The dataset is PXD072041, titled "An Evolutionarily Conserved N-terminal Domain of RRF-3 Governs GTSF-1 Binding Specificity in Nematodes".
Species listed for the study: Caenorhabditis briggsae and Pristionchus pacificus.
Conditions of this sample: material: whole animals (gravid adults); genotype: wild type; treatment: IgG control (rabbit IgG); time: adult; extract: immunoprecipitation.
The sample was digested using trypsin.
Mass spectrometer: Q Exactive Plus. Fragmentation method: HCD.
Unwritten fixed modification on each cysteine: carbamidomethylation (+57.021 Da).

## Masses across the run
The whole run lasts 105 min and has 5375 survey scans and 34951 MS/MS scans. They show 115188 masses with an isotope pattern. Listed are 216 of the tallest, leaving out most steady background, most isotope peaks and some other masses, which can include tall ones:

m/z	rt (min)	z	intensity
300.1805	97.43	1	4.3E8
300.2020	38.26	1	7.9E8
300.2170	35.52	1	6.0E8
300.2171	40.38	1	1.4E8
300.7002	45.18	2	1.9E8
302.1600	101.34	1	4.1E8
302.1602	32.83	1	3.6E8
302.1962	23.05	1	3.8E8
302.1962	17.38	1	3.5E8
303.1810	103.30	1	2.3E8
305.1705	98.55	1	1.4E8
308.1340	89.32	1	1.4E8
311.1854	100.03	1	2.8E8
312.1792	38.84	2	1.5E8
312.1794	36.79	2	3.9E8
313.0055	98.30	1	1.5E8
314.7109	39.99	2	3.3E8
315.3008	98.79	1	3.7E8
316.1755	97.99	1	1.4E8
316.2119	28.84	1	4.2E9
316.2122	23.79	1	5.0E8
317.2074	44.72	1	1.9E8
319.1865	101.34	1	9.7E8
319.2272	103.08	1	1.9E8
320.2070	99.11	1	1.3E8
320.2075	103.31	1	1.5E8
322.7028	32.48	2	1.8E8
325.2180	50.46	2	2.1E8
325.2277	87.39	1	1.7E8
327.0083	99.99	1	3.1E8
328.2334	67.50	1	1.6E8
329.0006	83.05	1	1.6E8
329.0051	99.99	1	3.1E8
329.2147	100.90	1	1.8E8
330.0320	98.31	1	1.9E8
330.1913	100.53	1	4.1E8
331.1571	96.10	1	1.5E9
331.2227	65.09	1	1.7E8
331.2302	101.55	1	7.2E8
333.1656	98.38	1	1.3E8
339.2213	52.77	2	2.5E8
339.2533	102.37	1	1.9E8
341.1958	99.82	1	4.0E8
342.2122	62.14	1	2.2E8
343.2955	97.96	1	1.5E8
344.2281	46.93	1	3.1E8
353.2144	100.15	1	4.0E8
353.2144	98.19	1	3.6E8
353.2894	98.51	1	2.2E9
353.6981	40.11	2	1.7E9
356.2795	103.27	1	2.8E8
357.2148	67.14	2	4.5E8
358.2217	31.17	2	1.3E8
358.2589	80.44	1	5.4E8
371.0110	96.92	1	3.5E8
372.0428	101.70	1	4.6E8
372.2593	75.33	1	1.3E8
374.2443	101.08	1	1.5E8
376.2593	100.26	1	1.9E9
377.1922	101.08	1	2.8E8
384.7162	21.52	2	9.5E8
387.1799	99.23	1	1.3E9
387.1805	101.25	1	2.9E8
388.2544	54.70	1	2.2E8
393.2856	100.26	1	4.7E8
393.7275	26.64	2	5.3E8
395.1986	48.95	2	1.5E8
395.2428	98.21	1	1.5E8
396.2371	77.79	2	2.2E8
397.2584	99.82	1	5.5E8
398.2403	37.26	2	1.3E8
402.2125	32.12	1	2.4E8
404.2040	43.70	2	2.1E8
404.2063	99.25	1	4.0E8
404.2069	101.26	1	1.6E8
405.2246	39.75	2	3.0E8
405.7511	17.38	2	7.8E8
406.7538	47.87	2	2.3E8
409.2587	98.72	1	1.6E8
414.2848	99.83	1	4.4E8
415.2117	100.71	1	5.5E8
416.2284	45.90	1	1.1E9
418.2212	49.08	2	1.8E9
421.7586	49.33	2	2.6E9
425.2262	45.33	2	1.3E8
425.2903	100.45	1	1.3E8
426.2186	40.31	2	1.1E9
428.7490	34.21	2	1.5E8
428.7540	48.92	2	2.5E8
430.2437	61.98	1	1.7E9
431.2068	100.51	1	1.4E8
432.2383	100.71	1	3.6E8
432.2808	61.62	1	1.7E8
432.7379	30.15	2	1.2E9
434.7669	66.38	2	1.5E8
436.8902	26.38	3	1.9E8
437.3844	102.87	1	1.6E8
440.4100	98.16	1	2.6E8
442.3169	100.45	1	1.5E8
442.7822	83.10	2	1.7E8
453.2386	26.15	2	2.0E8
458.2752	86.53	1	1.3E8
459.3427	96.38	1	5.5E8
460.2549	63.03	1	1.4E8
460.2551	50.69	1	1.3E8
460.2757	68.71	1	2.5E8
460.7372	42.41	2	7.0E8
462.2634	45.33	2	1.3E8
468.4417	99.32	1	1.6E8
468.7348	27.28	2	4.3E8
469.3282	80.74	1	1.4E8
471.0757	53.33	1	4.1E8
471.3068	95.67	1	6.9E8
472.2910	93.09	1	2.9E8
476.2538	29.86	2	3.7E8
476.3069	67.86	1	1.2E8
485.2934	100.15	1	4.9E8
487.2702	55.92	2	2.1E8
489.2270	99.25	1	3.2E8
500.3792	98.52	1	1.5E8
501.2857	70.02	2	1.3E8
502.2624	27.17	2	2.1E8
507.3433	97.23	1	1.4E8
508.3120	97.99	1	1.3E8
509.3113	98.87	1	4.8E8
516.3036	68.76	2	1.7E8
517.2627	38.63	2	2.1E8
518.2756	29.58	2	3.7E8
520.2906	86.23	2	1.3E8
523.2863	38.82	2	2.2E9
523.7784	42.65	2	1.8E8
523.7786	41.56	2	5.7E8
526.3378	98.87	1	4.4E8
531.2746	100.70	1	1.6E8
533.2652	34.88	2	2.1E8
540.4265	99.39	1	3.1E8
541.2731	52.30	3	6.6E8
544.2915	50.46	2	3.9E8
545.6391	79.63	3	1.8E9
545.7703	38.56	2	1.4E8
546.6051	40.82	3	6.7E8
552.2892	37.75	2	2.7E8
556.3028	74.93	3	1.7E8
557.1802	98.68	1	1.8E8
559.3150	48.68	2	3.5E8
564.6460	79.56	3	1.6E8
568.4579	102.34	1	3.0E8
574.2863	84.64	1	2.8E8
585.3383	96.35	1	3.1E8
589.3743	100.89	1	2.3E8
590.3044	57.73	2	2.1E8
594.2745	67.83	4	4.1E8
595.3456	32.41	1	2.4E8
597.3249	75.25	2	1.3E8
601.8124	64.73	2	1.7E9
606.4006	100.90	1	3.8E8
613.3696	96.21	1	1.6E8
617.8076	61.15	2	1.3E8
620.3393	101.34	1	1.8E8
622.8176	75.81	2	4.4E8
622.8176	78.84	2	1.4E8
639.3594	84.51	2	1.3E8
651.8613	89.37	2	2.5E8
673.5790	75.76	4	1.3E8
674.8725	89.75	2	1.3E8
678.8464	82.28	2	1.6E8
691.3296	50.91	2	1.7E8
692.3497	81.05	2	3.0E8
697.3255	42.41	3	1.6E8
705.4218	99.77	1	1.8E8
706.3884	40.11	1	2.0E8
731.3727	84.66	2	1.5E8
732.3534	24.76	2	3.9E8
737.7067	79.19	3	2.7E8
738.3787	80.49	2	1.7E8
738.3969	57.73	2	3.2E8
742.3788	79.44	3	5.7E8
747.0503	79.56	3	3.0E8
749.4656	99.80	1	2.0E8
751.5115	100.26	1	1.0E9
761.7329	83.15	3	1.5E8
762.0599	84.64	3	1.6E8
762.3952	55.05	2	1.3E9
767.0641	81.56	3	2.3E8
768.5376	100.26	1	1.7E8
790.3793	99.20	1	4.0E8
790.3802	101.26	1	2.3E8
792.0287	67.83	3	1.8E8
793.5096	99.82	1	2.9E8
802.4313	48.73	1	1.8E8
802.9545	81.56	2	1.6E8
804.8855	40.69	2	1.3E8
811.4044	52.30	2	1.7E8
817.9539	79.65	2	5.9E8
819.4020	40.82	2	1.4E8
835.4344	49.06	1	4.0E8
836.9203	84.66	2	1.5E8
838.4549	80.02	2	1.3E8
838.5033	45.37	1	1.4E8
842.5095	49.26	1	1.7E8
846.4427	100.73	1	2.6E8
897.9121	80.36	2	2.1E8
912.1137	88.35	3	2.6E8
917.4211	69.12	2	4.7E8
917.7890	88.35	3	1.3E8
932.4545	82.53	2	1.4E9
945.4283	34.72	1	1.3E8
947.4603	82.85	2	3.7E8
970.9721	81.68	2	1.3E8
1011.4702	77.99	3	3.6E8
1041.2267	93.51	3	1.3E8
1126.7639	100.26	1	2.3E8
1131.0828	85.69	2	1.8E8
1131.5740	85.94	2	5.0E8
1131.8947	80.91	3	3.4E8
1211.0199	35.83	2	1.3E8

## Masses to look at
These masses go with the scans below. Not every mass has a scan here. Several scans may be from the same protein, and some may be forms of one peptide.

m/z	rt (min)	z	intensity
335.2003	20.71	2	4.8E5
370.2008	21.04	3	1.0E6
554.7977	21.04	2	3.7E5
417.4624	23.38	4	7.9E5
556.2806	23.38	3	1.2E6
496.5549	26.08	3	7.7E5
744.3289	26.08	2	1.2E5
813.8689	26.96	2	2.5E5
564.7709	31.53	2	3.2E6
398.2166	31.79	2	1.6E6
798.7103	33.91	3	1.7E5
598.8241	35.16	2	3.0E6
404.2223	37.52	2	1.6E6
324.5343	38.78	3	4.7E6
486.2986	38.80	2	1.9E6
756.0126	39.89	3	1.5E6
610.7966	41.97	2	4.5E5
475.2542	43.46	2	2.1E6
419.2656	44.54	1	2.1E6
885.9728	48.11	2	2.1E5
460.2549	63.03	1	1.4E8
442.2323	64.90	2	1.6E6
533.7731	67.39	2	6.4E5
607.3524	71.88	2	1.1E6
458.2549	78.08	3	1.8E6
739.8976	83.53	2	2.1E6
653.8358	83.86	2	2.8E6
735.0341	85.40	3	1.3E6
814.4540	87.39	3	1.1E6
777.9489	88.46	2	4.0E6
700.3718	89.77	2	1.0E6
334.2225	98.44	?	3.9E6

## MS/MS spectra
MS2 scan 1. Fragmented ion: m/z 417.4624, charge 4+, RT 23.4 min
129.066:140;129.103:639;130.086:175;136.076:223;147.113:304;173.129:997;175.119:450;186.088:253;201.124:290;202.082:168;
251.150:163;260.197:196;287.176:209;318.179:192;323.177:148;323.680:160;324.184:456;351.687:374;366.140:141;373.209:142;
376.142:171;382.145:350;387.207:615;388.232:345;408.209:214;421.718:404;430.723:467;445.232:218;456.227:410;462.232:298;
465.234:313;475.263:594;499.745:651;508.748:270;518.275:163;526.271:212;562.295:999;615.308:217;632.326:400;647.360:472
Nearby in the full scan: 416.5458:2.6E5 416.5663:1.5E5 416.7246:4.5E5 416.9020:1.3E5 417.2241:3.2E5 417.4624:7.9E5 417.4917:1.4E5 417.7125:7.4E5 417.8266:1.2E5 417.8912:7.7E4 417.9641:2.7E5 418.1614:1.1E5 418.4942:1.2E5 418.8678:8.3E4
Candidate: HIGHISGASSSASSNVR
Conf.: almost certain
Peaks accounted for: y1 175.119; y3 388.232; y4 475.263; y5 562.295; b2 251.150; b4 445.232; b6^2+ 323.177; b7^2+ 351.687; b8^2+ 387.207; b9^2+ 430.723; b9-H2O^2+ 421.718; b10-H2O^2+ 465.234; b11-H2O^2+ 508.748

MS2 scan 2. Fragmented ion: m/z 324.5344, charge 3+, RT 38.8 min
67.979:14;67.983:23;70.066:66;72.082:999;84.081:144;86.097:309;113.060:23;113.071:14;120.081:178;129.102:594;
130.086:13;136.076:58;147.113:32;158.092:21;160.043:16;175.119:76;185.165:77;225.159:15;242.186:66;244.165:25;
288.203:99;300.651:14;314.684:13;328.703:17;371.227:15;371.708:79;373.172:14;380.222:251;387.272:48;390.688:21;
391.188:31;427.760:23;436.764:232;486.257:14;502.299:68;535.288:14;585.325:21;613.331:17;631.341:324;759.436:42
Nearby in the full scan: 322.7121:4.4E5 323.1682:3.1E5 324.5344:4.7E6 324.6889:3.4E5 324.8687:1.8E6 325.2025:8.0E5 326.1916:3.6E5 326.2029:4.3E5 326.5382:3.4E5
Candidate: VLKEDVLR
Conf.: almost certain
Peaks accounted for: y1 175.119; y2 288.203; y3 387.272; y4 502.299; y5 631.341; y6 759.436; y6^2+ 380.222; y7^2+ 436.764; b5 585.325; y1-NH3 158.092; y5-H2O 613.331; y6-NH3^2+ 371.708; y7-H2O^2+ 427.760; a2 185.165; int LK 242.186; int LKE 371.227; int KED 373.172; int LKED 486.257; imm. V 72.082; imm. K-NH3 84.081; imm. L/I 86.097

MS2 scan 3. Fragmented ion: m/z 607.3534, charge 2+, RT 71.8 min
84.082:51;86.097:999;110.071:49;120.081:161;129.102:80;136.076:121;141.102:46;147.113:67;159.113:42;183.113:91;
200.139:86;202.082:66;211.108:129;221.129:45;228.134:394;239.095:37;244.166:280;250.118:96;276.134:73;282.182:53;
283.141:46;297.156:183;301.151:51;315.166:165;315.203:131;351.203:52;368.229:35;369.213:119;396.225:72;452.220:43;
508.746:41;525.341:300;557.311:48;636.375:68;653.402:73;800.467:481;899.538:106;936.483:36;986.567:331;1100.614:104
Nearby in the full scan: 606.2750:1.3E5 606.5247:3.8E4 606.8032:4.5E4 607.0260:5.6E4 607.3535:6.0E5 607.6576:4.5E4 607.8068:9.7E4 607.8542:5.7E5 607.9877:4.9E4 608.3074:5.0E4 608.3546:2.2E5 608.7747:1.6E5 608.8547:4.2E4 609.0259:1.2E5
Candidate: INSVFQPIAPK
Conf.: almost certain
Peaks accounted for: y1 147.113; y2 244.166; y3 315.203; y5 525.341; y6 653.402; y7 800.467; y8 899.538; y9 986.567; y10 1100.614; b2 228.134; b3 315.166; y1-H2O 129.102; y6-NH3 636.375; b2-NH3 211.108; b3-H2O 297.156; b4-H2O 396.225; a2 200.139; int NS 202.082; int FQ 276.134; int PIA 282.182; int NSV-H2O 283.141; int NSV 301.151; imm. K-NH3 84.082; imm. L/I 86.097; imm. F 120.081

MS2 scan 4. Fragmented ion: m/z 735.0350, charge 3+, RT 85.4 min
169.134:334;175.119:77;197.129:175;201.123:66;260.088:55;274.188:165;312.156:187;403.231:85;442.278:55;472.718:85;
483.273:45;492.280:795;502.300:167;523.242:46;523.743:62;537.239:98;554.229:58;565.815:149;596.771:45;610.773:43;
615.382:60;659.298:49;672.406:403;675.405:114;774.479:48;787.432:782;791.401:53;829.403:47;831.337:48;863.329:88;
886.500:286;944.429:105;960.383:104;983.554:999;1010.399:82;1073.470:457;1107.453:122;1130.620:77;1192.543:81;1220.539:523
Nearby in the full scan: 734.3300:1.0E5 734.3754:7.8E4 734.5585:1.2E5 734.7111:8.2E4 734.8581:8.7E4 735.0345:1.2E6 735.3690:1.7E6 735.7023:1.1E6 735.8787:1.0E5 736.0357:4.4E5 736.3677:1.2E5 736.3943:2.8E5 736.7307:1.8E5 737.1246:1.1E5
Candidate: IPHFGYNDEFPVDGLVEVR
Conf.: almost certain
Peaks accounted for: y1 175.119; y2 274.188; y3 403.231; y4 502.300; y5 615.382; y6 672.406; y7 787.432; y8 886.500; y9 983.554; y9^2+ 492.280; y10 1130.620; y10^2+ 565.815; b7 829.403; b8 944.429; b8^2+ 472.718; b9 1073.470; b9^2+ 537.239; b10 1220.539; b10^2+ 610.773; b11^2+ 659.298; y9-H2O^2+ 483.273; a10 1192.543; int PV-CO 169.134; int PV 197.129; int PVD 312.156

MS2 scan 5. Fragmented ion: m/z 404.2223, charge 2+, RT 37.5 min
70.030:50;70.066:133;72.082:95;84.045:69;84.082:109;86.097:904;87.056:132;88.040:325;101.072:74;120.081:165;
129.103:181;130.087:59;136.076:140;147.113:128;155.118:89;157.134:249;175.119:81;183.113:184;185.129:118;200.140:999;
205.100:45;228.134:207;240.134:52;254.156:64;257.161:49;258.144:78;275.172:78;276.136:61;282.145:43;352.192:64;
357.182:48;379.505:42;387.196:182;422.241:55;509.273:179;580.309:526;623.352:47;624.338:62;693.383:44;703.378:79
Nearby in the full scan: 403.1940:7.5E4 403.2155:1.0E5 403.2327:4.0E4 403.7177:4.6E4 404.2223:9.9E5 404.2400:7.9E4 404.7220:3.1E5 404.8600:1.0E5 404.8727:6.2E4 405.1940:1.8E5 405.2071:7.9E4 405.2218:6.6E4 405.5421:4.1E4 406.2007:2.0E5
Candidate: NLASFQK
Conf.: almost certain
Peaks accounted for: y1 147.113; y2 275.172; y3 422.241; y4 509.273; y5 580.309; b2 228.134; y1-H2O 129.103; y1-NH3 130.087; y2-H2O 257.161; y2-NH3 258.144; b3-NH3 282.145; a1 87.056; a2 200.140; int LA-CO 157.134; int LA 185.129; int FQ 276.136; imm. Q-NH3 84.045; imm. K-NH3 84.082; imm. L/I 86.097; imm. Q 101.072; imm. F 120.081

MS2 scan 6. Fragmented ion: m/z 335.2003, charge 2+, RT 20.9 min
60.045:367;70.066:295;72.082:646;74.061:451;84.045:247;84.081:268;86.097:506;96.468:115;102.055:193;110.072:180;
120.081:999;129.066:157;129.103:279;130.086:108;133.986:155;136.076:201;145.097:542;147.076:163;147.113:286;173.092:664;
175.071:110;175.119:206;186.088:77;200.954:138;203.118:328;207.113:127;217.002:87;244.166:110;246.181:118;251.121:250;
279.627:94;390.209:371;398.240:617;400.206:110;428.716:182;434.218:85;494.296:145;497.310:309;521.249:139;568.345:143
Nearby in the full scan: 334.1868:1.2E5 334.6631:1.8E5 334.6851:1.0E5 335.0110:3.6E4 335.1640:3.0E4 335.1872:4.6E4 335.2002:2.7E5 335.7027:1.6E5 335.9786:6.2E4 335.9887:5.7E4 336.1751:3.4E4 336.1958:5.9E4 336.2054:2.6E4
Candidate: TAVPGPK
Conf.: almost certain
Peaks accounted for: y1 147.113; y2 244.166; y4 398.240; y5 497.310; y6 568.345; b2 173.092; y1-H2O 129.103; y1-NH3 130.086; a1 74.061; a2 145.097; imm. P 70.066; imm. V 72.082; imm. K-NH3 84.081

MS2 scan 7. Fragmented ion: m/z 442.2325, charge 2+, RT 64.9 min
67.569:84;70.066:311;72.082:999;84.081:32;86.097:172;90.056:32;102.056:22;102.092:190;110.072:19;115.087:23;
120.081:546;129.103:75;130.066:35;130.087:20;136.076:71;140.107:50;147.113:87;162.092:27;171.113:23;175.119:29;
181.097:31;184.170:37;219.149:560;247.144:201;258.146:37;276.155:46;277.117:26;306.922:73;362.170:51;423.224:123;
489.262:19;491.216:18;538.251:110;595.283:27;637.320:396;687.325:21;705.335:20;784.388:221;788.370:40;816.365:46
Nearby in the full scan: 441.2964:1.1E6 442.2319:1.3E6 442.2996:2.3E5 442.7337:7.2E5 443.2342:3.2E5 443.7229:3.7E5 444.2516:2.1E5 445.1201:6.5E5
Candidate: VFVDFEK
Conf.: almost certain
Peaks accounted for: y1 147.113; y2 276.155; y3 423.224; y4 538.251; y5 637.320; y6 784.388; b2 247.144; y1-H2O 129.103; y1-NH3 130.087; y2-H2O 258.146; a2 219.149; int FE 277.117; int FVD 362.170; int VDFE 491.216; imm. V 72.082; imm. K-NH3 84.081; imm. E 102.056; imm. F 120.081

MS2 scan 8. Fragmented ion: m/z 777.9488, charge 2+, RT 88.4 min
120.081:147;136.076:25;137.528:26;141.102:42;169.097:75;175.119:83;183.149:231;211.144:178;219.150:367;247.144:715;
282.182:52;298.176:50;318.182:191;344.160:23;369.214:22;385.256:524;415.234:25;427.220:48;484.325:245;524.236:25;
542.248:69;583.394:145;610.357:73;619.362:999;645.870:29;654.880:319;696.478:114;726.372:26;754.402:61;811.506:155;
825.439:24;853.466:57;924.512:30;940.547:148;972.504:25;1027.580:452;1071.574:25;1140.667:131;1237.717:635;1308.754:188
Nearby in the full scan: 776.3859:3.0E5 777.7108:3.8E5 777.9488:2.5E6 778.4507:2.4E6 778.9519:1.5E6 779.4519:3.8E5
Candidate: VFAPLSEDLVVPIR
Conf.: almost certain
Peaks accounted for: y1 175.119; y3 385.256; y4 484.325; y5 583.394; y6 696.478; y7 811.506; y8 940.547; y9 1027.580; y10 1140.667; y11 1237.717; y11^2+ 619.362; y12 1308.754; y12^2+ 654.880; b2 247.144; b3 318.182; b4 415.234; b9 972.504; b10 1071.574; y11-H2O^2+ 610.357; y12-H2O^2+ 645.870; a2 219.150; int AP-CO 141.102; int AP 169.097; int PL-CO 183.149; int PL 211.144; int APL 282.182; int PLS 298.176; int APLS 369.214; int PLSE 427.220; int PLSED 542.248; imm. F 120.081

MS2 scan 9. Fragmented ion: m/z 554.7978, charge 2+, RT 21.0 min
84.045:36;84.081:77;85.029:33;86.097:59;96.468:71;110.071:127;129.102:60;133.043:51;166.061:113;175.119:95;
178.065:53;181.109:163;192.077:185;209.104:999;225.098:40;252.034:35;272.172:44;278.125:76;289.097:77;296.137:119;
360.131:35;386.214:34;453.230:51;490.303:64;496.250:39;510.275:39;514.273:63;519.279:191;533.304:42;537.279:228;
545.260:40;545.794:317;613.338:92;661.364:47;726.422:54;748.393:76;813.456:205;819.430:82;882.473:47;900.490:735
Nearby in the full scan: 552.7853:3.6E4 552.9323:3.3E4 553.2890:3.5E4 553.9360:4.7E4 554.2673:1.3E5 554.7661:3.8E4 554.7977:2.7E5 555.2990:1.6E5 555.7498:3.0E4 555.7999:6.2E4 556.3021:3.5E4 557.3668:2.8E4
Candidate: AHSSLVQNPR
Conf.: almost certain
Peaks accounted for: y1 175.119; y2 272.172; y3 386.214; y4 514.273; y5 613.338; y6 726.422; y7 813.456; y8 900.490; y9^2+ 519.279; b2 209.104; b3 296.137; b5 496.250; y8-H2O 882.473; y9-H2O^2+ 510.275; b3-H2O 278.125; a2 181.109; p-H2O^2+ 545.794; int HS 225.098; imm. Q-NH3 84.045; imm. L/I 86.097; imm. H 110.071

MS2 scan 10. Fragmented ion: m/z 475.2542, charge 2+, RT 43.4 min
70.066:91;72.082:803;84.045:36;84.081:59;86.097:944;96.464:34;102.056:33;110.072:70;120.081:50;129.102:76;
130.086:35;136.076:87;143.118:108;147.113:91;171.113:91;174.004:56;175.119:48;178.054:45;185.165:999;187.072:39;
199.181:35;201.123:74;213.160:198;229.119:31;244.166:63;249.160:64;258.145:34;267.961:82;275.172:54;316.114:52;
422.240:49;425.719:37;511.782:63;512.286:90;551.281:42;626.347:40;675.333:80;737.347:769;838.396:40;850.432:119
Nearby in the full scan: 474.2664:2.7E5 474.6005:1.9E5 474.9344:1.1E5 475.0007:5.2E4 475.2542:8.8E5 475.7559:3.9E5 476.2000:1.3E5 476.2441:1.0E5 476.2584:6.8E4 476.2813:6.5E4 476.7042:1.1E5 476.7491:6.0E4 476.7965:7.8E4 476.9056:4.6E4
Candidate: VIGEEFQK
Conf.: almost certain
Peaks accounted for: y1 147.113; y2 275.172; y3 422.240; y4 551.281; y6 737.347; y7 850.432; y7^2+ 425.719; b2 213.160; b6 675.333; y1-H2O 129.102; y1-NH3 130.086; y2-NH3 258.145; a2 185.165; int IG-CO 143.118; int IG 171.113; int GE 187.072; int GEE 316.114; imm. V 72.082; imm. E-H2O 84.045; imm. K-NH3 84.081; imm. L/I 86.097; imm. E 102.056; imm. F 120.081

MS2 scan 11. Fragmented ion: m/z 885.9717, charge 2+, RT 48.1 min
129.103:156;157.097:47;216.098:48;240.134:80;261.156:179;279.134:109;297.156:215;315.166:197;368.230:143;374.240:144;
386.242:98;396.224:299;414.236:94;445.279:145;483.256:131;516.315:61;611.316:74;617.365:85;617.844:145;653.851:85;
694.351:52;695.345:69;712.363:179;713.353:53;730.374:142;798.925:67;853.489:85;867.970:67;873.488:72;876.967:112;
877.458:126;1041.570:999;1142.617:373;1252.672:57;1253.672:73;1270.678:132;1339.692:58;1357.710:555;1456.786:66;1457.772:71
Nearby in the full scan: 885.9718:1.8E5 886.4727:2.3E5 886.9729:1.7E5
Candidate: GVGTVSQTPAQQTAALNK
Conf.: almost certain
Peaks accounted for: y2 261.156; y3 374.240; y4 445.279; y5 516.315; y6 617.365; y8 873.488; y10 1041.570; y11 1142.617; y12 1270.678; y13 1357.710; y14 1456.786; b2 157.097; b4 315.166; b5 414.236; b8 730.374; y12-H2O 1252.672; y13-H2O 1339.692; y16-H2O^2+ 798.925; b4-H2O 297.156; b5-H2O 396.224; b6-H2O 483.256; b7-H2O 611.316; b8-H2O 712.363; b8-NH3 713.353; a2 129.103; a5 386.242; p-H2O^2+ 876.967; p-NH3^2+ 877.458; int SQ 216.098; y12-H2O 13C 1253.672

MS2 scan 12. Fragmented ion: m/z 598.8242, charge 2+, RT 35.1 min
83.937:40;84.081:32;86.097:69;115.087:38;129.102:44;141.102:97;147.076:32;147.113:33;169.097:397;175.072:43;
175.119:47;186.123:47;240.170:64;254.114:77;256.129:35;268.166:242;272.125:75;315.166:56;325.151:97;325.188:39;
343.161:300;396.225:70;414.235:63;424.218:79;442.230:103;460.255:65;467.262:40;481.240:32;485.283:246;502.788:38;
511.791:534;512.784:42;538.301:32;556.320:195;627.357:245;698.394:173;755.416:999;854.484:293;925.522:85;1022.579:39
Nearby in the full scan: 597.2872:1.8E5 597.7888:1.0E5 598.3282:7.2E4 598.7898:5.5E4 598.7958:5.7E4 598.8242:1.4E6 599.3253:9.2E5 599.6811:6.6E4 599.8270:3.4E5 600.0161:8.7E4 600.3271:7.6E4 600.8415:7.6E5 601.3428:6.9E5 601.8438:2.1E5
Candidate: SSPAVGAAAPAAAR
Conf.: almost certain
Peaks accounted for: y1 175.119; y5 485.283; y6 556.320; y7 627.357; y8 698.394; y9 755.416; y10 854.484; y11 925.522; y12 1022.579; y12^2+ 511.791; b2 175.072; b3 272.125; b4 343.161; b5 442.230; b3-H2O 254.114; b4-H2O 325.151; b5-H2O 424.218; b6-H2O 481.240; a2 147.076; a4 315.166; a5 414.235; int PA-CO 141.102; int PA 169.097; int SPA 256.129; int PAV 268.166; int PAVG 325.188; int PAVGA 396.225; int PAVGAA 467.262

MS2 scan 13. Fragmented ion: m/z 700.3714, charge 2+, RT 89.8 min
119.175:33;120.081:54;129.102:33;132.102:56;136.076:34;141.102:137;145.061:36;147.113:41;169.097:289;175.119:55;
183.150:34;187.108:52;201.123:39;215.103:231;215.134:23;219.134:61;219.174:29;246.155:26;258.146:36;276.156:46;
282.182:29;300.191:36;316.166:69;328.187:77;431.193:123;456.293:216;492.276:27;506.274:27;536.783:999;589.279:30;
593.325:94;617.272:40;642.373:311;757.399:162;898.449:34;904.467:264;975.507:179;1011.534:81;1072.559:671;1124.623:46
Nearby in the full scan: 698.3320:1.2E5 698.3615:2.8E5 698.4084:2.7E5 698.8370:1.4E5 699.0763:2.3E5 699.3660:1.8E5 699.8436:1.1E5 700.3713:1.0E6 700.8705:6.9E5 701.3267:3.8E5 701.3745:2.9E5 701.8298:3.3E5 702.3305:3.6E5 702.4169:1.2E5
Candidate: VDIPAFDWPIAR
Conf.: almost certain
Peaks accounted for: y1 175.119; y2 246.155; y4 456.293; y5 642.373; y6 757.399; y7 904.467; y8 975.507; y9 1072.559; y9^2+ 536.783; y10^2+ 593.325; b2 215.103; b3 328.187; a2 187.108; a3 300.191; int PA-CO 141.102; int PA 169.097; int IPA 282.182; int PAF 316.166; int PAFD 431.193; int PAFDW 617.272; imm. F 120.081

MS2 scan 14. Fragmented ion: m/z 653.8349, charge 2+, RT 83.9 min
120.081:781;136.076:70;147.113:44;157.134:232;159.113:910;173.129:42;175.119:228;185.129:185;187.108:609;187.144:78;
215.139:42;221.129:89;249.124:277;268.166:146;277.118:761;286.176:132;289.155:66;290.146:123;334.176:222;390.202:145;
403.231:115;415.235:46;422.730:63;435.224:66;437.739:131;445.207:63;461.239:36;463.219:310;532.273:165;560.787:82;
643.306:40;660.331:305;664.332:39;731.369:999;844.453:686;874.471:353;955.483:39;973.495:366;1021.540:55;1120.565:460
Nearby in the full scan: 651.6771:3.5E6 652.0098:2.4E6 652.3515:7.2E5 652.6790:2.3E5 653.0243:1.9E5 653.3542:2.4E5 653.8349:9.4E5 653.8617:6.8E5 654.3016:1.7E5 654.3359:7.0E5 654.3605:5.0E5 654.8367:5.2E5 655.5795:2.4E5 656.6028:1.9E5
Candidate: SVFEIAQELDR
Conf.: almost certain
Peaks accounted for: y1 175.119; y2 290.146; y3 403.231; y4 532.273; y5 660.331; y6 731.369; y7 844.453; y7^2+ 422.730; y8 973.495; y9 1120.565; y9^2+ 560.787; b2 187.108; b3 334.176; b4 463.219; y5-NH3 643.306; y8-H2O 955.483; b4-H2O 445.207; a2 159.113; a4 435.224; int FE-CO 249.124; int FE 277.118; int FEI 390.202; int FEIA 461.239; imm. F 120.081
Likely interfering peptide: AITFPLTGEMVK/2 at m/z 653.86, with y1 147.113; b2 185.129; b3 286.176; y6 664.332; y8 874.471; y9 1021.540

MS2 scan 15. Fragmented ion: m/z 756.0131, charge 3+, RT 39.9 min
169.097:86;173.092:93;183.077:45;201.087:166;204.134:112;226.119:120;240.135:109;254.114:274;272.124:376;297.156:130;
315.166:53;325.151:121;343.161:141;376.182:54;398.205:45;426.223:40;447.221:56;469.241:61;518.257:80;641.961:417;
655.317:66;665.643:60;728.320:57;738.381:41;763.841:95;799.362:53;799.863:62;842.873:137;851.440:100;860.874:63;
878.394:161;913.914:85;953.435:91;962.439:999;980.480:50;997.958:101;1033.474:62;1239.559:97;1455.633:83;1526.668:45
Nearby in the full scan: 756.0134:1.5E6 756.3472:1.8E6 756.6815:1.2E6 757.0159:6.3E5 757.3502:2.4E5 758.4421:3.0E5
Candidate: EAAAPAASAASEGSDEPVHAAGDGK
Conf.: almost certain
Peaks accounted for: y2 204.134; y4 376.182; y5 447.221; y6 518.257; y7 655.317; y9 851.440; y9^2+ 426.223; y10 980.480; y13 1239.559; y15 1455.633; y15^2+ 728.320; y16 1526.668; y16^2+ 763.841; y17^2+ 799.362; y18^2+ 842.873; y19^2+ 878.394; y20^2+ 913.914; y21^2+ 962.439; y22^2+ 997.958; y22^3+ 665.643; y23^2+ 1033.474; b2 201.087; b3 272.124; b4 343.161; y21-H2O^2+ 953.435; b2-H2O 183.077; b3-H2O 254.114; b4-H2O 325.151; a2 173.092; a4 315.166; int AP 169.097; int AAP 240.135; int PAASA 398.205; int PAASAA 469.241; y17^2+ 13C 799.863

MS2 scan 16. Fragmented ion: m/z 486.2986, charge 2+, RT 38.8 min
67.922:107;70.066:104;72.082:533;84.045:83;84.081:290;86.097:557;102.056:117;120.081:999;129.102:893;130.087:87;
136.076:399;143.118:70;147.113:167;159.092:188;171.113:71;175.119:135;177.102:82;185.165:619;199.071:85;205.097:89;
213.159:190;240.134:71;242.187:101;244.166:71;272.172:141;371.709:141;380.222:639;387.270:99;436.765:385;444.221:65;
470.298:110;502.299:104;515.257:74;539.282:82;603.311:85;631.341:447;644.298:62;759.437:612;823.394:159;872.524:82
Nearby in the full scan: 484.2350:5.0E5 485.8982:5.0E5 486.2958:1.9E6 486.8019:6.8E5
The same neutral mass as scan 2, at another charge and at about the same time. Shared peaks include that scan's y1, y3, y4, y5, y6, y6^2+ and y7^2+.
Candidate: VLKEDVLR
Conf.: almost certain
Peaks accounted for: y1 175.119; y3 387.270; y4 502.299; y5 631.341; y6 759.437; y6^2+ 380.222; y7 872.524; y7^2+ 436.765; b2 213.159; b4 470.298; y6-NH3^2+ 371.709; a2 185.165; int LK 242.187; imm. V 72.082; imm. E-H2O 84.045; imm. K-NH3 84.081; imm. L/I 86.097; imm. E 102.056

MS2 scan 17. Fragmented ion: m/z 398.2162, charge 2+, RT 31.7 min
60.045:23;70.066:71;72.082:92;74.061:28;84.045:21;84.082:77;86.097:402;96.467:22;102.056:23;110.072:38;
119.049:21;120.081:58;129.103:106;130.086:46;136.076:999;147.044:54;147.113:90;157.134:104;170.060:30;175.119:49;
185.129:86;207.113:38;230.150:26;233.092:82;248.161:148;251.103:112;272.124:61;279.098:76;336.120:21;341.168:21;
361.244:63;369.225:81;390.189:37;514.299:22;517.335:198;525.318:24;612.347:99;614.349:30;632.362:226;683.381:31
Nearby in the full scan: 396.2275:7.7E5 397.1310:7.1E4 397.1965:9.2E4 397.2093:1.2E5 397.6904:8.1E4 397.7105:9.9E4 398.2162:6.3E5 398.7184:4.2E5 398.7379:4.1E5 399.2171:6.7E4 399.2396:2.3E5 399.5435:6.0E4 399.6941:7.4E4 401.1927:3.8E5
Candidate: YDGVITK
Conf.: almost certain
Peaks accounted for: y1 147.113; y2 248.161; y3 361.244; y5 517.335; y6 632.362; b2 279.098; b3 336.120; y1-H2O 129.103; y1-NH3 130.086; y2-H2O 230.150; y6-H2O 614.349; a2 251.103; int DGV 272.124; imm. V 72.082; imm. T 74.061; imm. K-NH3 84.082; imm. L/I 86.097; imm. Y 136.076

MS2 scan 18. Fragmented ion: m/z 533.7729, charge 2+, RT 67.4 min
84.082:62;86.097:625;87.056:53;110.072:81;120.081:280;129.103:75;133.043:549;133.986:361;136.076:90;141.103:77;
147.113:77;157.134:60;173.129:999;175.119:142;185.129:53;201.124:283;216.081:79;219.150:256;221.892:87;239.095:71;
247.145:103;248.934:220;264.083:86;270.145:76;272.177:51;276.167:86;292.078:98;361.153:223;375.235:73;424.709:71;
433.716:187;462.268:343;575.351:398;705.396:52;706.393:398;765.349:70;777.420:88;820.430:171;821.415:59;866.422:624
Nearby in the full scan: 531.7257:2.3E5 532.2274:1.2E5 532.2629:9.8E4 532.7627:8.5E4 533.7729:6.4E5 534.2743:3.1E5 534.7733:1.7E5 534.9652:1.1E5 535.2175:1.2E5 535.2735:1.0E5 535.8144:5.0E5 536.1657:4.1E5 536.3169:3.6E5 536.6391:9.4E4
Candidate: SLCMLSVTR
Conf.: almost certain
Peaks accounted for: y1 175.119; y2 276.167; y3 375.235; y4 462.268; y5 575.351; y6 706.393; y7 866.422; y7^2+ 433.716; b2 201.124; b3 361.153; y7-H2O^2+ 424.709; a2 173.129; int CM-CO 264.083; int CM 292.078; imm. L/I 86.097; imm. C(cam) 133.043

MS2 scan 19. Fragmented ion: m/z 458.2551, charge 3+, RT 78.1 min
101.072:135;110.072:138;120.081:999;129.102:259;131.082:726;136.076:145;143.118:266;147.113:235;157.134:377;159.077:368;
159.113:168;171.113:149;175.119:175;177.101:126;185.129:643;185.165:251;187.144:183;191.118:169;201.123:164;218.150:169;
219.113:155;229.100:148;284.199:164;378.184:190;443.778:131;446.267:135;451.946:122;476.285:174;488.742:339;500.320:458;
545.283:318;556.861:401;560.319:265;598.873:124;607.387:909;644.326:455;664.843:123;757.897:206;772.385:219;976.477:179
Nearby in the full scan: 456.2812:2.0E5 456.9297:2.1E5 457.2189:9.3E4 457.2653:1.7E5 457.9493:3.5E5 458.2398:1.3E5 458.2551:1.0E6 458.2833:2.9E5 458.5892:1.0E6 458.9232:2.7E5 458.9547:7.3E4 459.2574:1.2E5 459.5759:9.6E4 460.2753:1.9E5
Candidate: LAVLGFQGAFHGR
Conf.: almost certain
Peaks accounted for: y1 175.119; y6 644.326; y7 772.385; y9 976.477; y9^2+ 488.742; y10^2+ 545.283; b2 185.129; b3 284.199; y7-NH3^2+ 378.184; a2 157.134; imm. Q 101.072; imm. H 110.072; imm. F 120.081

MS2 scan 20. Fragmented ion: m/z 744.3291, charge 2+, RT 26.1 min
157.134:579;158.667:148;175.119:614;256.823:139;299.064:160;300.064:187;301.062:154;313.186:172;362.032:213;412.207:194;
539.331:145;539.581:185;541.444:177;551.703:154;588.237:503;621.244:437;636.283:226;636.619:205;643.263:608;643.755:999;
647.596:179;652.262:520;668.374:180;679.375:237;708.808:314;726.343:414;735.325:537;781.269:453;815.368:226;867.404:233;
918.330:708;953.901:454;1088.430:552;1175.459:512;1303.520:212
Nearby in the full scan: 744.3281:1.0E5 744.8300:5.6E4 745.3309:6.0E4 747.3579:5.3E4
Candidate: AIQSGLHCGGCGDR
Conf.: almost certain
Peaks accounted for: y1 175.119; y6 621.244; y7 781.269; y8 918.330; y10 1088.430; y11 1175.459; y11^2+ 588.237; y12 1303.520; y12^2+ 652.262; y13^2+ 708.808; b3 313.186; b8 867.404; y12-H2O^2+ 643.263; y12-NH3^2+ 643.755; a2 157.134; p-H2O^2+ 735.325

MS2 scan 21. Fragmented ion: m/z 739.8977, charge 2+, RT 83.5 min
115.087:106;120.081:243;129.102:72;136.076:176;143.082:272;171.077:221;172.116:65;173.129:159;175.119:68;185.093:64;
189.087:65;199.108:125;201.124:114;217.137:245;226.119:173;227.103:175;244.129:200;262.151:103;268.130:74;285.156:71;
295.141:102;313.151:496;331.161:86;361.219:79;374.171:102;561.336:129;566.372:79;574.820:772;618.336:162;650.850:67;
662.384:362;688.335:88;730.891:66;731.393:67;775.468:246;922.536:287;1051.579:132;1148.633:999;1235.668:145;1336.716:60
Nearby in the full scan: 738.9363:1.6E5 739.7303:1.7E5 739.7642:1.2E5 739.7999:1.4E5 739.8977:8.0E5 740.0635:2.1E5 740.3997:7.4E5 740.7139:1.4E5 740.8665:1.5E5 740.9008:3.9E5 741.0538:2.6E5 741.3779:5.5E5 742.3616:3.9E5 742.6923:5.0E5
Candidate: AATSPEFITSLVSR
Conf.: almost certain
Peaks accounted for: y1 175.119; y2 262.151; y3 361.219; y5 561.336; y6 662.384; y7 775.468; y8 922.536; y9 1051.579; y10 1148.633; y10^2+ 574.820; y11 1235.668; y11^2+ 618.336; y12 1336.716; b2 143.082; b3 244.129; b4 331.161; b3-H2O 226.119; b4-H2O 313.151; a2 115.087; p-H2O^2+ 730.891; int TS-H2O 171.077; int SL-CO 173.129; int SP 185.093; int TS 189.087; int PE-CO 199.108; int SL 201.124; int PE 227.103; int PEF 374.171; imm. F 120.081; p-H2O^2+ 13C 731.393

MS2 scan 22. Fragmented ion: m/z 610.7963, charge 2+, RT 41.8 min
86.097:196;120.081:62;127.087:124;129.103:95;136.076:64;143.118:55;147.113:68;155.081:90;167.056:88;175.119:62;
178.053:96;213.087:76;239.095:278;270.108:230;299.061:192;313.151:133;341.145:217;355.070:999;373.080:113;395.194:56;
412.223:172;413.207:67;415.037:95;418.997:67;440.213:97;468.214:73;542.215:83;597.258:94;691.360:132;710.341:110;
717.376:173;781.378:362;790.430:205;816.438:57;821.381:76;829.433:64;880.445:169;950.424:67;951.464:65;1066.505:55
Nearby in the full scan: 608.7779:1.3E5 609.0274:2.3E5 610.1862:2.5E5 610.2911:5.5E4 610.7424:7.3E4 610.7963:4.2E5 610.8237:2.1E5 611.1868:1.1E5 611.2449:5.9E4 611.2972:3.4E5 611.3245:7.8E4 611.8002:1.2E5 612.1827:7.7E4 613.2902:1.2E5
Candidate: GPDAVALESSM[Oxidation]K
Conf.: almost certain
Peaks accounted for: y1 147.113; y4 468.214; y5 597.258; y6 710.341; y7 781.378; y8 880.445; y9 951.464; y10 1066.505; b2 155.081; b3 270.108; b4 341.145; b5 440.213; y1-H2O 129.103; y7-CH4SO 717.376; a2 127.087; a4 313.151; imm. L/I 86.097

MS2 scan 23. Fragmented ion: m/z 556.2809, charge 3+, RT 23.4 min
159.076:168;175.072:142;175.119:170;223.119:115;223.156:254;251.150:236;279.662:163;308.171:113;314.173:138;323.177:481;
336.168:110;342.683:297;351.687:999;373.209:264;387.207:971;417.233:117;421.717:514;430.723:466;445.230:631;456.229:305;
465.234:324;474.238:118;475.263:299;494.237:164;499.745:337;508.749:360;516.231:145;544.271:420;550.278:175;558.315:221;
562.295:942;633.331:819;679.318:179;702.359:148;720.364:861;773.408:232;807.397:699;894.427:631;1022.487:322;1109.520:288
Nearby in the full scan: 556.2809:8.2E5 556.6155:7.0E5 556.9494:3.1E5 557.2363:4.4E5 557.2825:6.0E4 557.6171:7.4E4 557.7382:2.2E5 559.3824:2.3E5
The same neutral mass as scan 1, in a different charge state and at about the same time. Recurring here: that scan's b4, b6^2+, b7^2+, b8^2+, b9^2+, y1, y4 and y5.
Candidate: HIGHISGASSSASSNVR
Conf.: almost certain
Peaks accounted for: y1 175.119; y4 475.263; y5 562.295; y6 633.331; y7 720.364; y8 807.397; y9 894.427; y11 1022.487; y12 1109.520; b2 251.150; b3 308.171; b4 445.230; b4^2+ 223.119; b5 558.315; b5^2+ 279.662; b6^2+ 323.177; b7^2+ 351.687; b8 773.408; b8^2+ 387.207; b9^2+ 430.723; b10^2+ 474.238; b6-H2O^2+ 314.173; b7-H2O^2+ 342.683; b9-H2O^2+ 421.717; b10-H2O^2+ 465.234; b11-H2O^2+ 508.749; b12-H2O^2+ 544.271; a2 223.156; a4 417.233; p-H2O^3+ 550.278; int AS 159.076; int SS 175.072

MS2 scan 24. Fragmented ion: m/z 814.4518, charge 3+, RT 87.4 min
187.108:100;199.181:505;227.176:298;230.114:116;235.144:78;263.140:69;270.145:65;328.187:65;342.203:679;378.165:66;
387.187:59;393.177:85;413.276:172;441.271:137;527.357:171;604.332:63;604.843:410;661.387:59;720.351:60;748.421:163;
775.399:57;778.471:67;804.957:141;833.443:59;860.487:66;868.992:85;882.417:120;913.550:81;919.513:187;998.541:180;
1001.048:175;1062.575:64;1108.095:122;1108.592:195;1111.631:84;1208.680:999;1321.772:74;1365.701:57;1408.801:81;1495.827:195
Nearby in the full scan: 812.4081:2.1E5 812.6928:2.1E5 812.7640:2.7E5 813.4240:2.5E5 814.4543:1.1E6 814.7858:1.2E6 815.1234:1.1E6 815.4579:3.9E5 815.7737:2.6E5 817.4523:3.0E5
Candidate: LLDVYTQISSLPLGYNHPALVK
Conf.: almost certain
Peaks accounted for: y5 527.357; y9 998.541; y10 1111.631; y11 1208.680; y11^2+ 604.843; y12 1321.772; y12^2+ 661.387; y13 1408.801; y14 1495.827; y14^2+ 748.421; y15^2+ 804.957; y16^2+ 868.992; y17^2+ 919.513; y18^2+ 1001.048; y20^2+ 1108.095; b2 227.176; b3 342.203; b4 441.271; b5 604.332; b7 833.443; y4-NH3 413.276; y16-NH3^2+ 860.487; a2 199.181; int TQ 230.114; int VY-CO 235.144; int VY 263.140; int LDV 328.187; int DVY 378.165; int YTQ 393.177; y20^2+ 13C 1108.592

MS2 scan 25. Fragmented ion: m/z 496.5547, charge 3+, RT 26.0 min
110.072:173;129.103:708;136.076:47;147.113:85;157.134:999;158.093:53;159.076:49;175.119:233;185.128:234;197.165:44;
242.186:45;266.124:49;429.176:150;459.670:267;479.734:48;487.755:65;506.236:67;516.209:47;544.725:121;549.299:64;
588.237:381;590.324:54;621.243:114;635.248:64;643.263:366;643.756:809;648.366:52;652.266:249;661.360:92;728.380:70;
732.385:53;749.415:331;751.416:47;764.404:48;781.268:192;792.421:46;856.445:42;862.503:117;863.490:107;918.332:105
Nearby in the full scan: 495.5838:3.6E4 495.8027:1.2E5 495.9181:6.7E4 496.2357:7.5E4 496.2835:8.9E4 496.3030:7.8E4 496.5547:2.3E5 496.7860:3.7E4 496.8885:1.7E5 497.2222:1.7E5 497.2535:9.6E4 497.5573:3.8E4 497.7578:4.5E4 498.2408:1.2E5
Same neutral mass as scan 20, at another charge and at about the same time. Recurring here: scan 20's y1, y6, y7, y8, y11^2+ and y12^2+.
Candidate: AIQSGLHCGGCGDR
Conf.: almost certain
Peaks accounted for: y1 175.119; y6 621.243; y7 781.268; y8 918.332; y8^2+ 459.670; y9^2+ 516.209; y10^2+ 544.725; y11^2+ 588.237; y12^2+ 652.266; b2 185.128; y1-NH3 158.093; y12-H2O^2+ 643.263; y12-NH3^2+ 643.756; a2 157.134; imm. H 110.072

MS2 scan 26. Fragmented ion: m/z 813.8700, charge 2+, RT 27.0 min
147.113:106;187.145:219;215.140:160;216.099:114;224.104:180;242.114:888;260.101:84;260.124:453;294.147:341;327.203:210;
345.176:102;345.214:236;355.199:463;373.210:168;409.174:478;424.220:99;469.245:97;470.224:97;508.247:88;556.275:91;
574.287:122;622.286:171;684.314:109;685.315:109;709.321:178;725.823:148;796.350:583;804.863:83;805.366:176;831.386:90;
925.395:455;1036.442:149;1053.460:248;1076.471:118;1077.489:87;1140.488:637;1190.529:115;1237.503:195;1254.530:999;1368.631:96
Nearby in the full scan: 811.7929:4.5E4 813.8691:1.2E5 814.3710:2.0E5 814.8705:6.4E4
Candidate: ASTINSQESSNVDM[Oxidation]K
Conf.: almost certain
Peaks accounted for: y1 147.113; y2 294.147; y3 409.174; y4 508.247; y5 622.286; y6 709.321; y7 796.350; y8 925.395; y9 1053.460; y10 1140.488; y11 1254.530; y12^2+ 684.314; b3 260.124; b4 373.210; b6 574.287; b8 831.386; y3-CH4SO 345.176; y9-NH3 1036.442; y11-CH4SO 1190.529; y11-NH3 1237.503; y13-H2O^2+ 725.823; b3-H2O 242.114; b4-H2O 355.199; b5-H2O 469.245; b5-NH3 470.224; b6-H2O 556.275; b7-NH3 685.315; a4 345.214; p-H2O^2+ 804.863; p-NH3^2+ 805.366; int TI-CO 187.145; int TI 215.140; int SQ 216.099

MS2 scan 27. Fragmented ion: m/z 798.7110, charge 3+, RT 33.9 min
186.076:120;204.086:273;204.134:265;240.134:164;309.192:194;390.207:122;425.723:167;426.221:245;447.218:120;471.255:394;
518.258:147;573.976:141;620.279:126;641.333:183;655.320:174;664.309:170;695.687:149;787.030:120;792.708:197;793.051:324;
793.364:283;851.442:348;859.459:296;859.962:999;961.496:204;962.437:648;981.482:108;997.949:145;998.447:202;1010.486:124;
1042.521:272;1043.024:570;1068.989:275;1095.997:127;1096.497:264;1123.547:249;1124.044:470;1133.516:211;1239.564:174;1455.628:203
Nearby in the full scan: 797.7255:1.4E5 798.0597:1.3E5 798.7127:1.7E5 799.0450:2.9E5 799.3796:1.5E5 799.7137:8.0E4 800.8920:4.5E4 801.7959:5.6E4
Compared with scan 15, this peptide measures about 128.09 Da heavier. Recurring here: that scan's y6, y7, y9, y9^2+, y13, y15, y21^2+ and y22^2+. Shifted by that mass: that scan's b4 to 471.255 (b5 here).
Candidate: KEAAAPAASAASEGSDEPVHAAGDGK
Conf.: highly likely
Peaks accounted for: y2 204.134; y5 447.218; y6 518.258; y7 655.320; y9 851.442; y9^2+ 426.221; y13 1239.564; y13^2+ 620.279; y15 1455.628; y21^2+ 962.437; y22^2+ 997.949; y24^2+ 1068.989; y25^2+ 1133.516; b5 471.255; b24^2+ 1095.997; b2-H2O 240.134; b9-H2O^2+ 390.207; b10-H2O^2+ 425.723; p-H2O^3+ 792.708; y22^2+ 13C 998.447; b24^2+ 13C 1096.497

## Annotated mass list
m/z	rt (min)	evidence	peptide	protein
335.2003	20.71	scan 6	TAVPGPK	Gta-1 (A0A2A6BWS0)
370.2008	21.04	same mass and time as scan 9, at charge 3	AHSSLVQNPR	Gta-1 (A0A2A6BWS0)
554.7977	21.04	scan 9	AHSSLVQNPR	Gta-1 (A0A2A6BWS0)
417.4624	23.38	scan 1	HIGHISGASSSASSNVR	DNA repair endonuclease XPF (A0A2A6CYY8)
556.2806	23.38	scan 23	HIGHISGASSSASSNVR	DNA repair endonuclease XPF (A0A2A6CYY8)
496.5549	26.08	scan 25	AIQSGLHCGGCGDR	Gta-1 (A0A2A6BWS0)
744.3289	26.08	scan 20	AIQSGLHCGGCGDR	Gta-1 (A0A2A6BWS0)
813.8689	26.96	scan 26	ASTINSQESSNVDM[Oxidation]K	Gta-1 (A0A2A6BWS0)
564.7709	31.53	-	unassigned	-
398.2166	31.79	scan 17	YDGVITK	DNA repair endonuclease XPF (A0A2A6CYY8)
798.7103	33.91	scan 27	KEAAAPAASAASEGSDEPVHAAGDGK	DNA repair endonuclease XPF (A0A2A6CYY8)
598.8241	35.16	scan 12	SSPAVGAAAPAAAR	DNA repair endonuclease XPF (A0A2A6CYY8)
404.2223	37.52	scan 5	NLASFQK	Gta-1 (A0A2A6BWS0)
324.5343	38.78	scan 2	VLKEDVLR	DNA repair endonuclease XPF (A0A2A6CYY8)
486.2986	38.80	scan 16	VLKEDVLR	DNA repair endonuclease XPF (A0A2A6CYY8)
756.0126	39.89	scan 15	EAAAPAASAASEGSDEPVHAAGDGK	DNA repair endonuclease XPF (A0A2A6CYY8)
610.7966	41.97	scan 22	GPDAVALESSM[Oxidation]K	Gta-1 (A0A2A6BWS0)
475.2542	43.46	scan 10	VIGEEFQK	Gta-1 (A0A2A6BWS0)
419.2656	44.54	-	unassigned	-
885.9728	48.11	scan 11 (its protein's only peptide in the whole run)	GVGTVSQTPAQQTAALNK	Drh-3 (A0A2A6BWA8) (rests on one peptide)
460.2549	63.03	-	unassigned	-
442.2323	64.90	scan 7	VFVDFEK	Gta-1 (A0A2A6BWS0)
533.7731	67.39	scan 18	SLCMLSVTR	Gta-1 (A0A2A6BWS0)
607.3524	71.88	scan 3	INSVFQPIAPK	Gta-1 (A0A2A6BWS0)
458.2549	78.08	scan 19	LAVLGFQGAFHGR	Gta-1 (A0A2A6BWS0)
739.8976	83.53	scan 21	AATSPEFITSLVSR	Gta-1 (A0A2A6BWS0)
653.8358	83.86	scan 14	SVFEIAQELDR	DNA repair endonuclease XPF (A0A2A6CYY8)
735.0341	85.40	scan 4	IPHFGYNDEFPVDGLVEVR	DNA repair endonuclease XPF (A0A2A6CYY8)
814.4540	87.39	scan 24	LLDVYTQISSLPLGYNHPALVK	Gta-1 (A0A2A6BWS0)
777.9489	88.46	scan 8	VFAPLSEDLVVPIR	DNA repair endonuclease XPF (A0A2A6CYY8)
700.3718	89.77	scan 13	VDIPAFDWPIAR	Gta-1 (A0A2A6BWS0)
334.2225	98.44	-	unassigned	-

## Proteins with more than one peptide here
- Scans 1, 2, 4, 8, 12, 14, 15, 16, 17, 23 and 27: 9 peptides of DNA repair endonuclease XPF (WBGene00107973, A0A2A6CYY8, Pristionchus pacificus). These scans cover residues 1000-1006, 1041-1066, 1096-1148, 1164-1182 and 1257-1267 of its 1373 residues.
- Scans 3, 5, 6, 7, 9, 10, 13, 18, 19, 20, 21, 22, 24, 25 and 26: 14 peptides of Gta-1 (WBGene00108716, A0A2A6BWS0, Pristionchus pacificus). These scans cover residues 25-46, 65-71, 85-120, 135-145, 180-191, 200-221, 228-239, 376-400 and 423-436 of its 465 residues.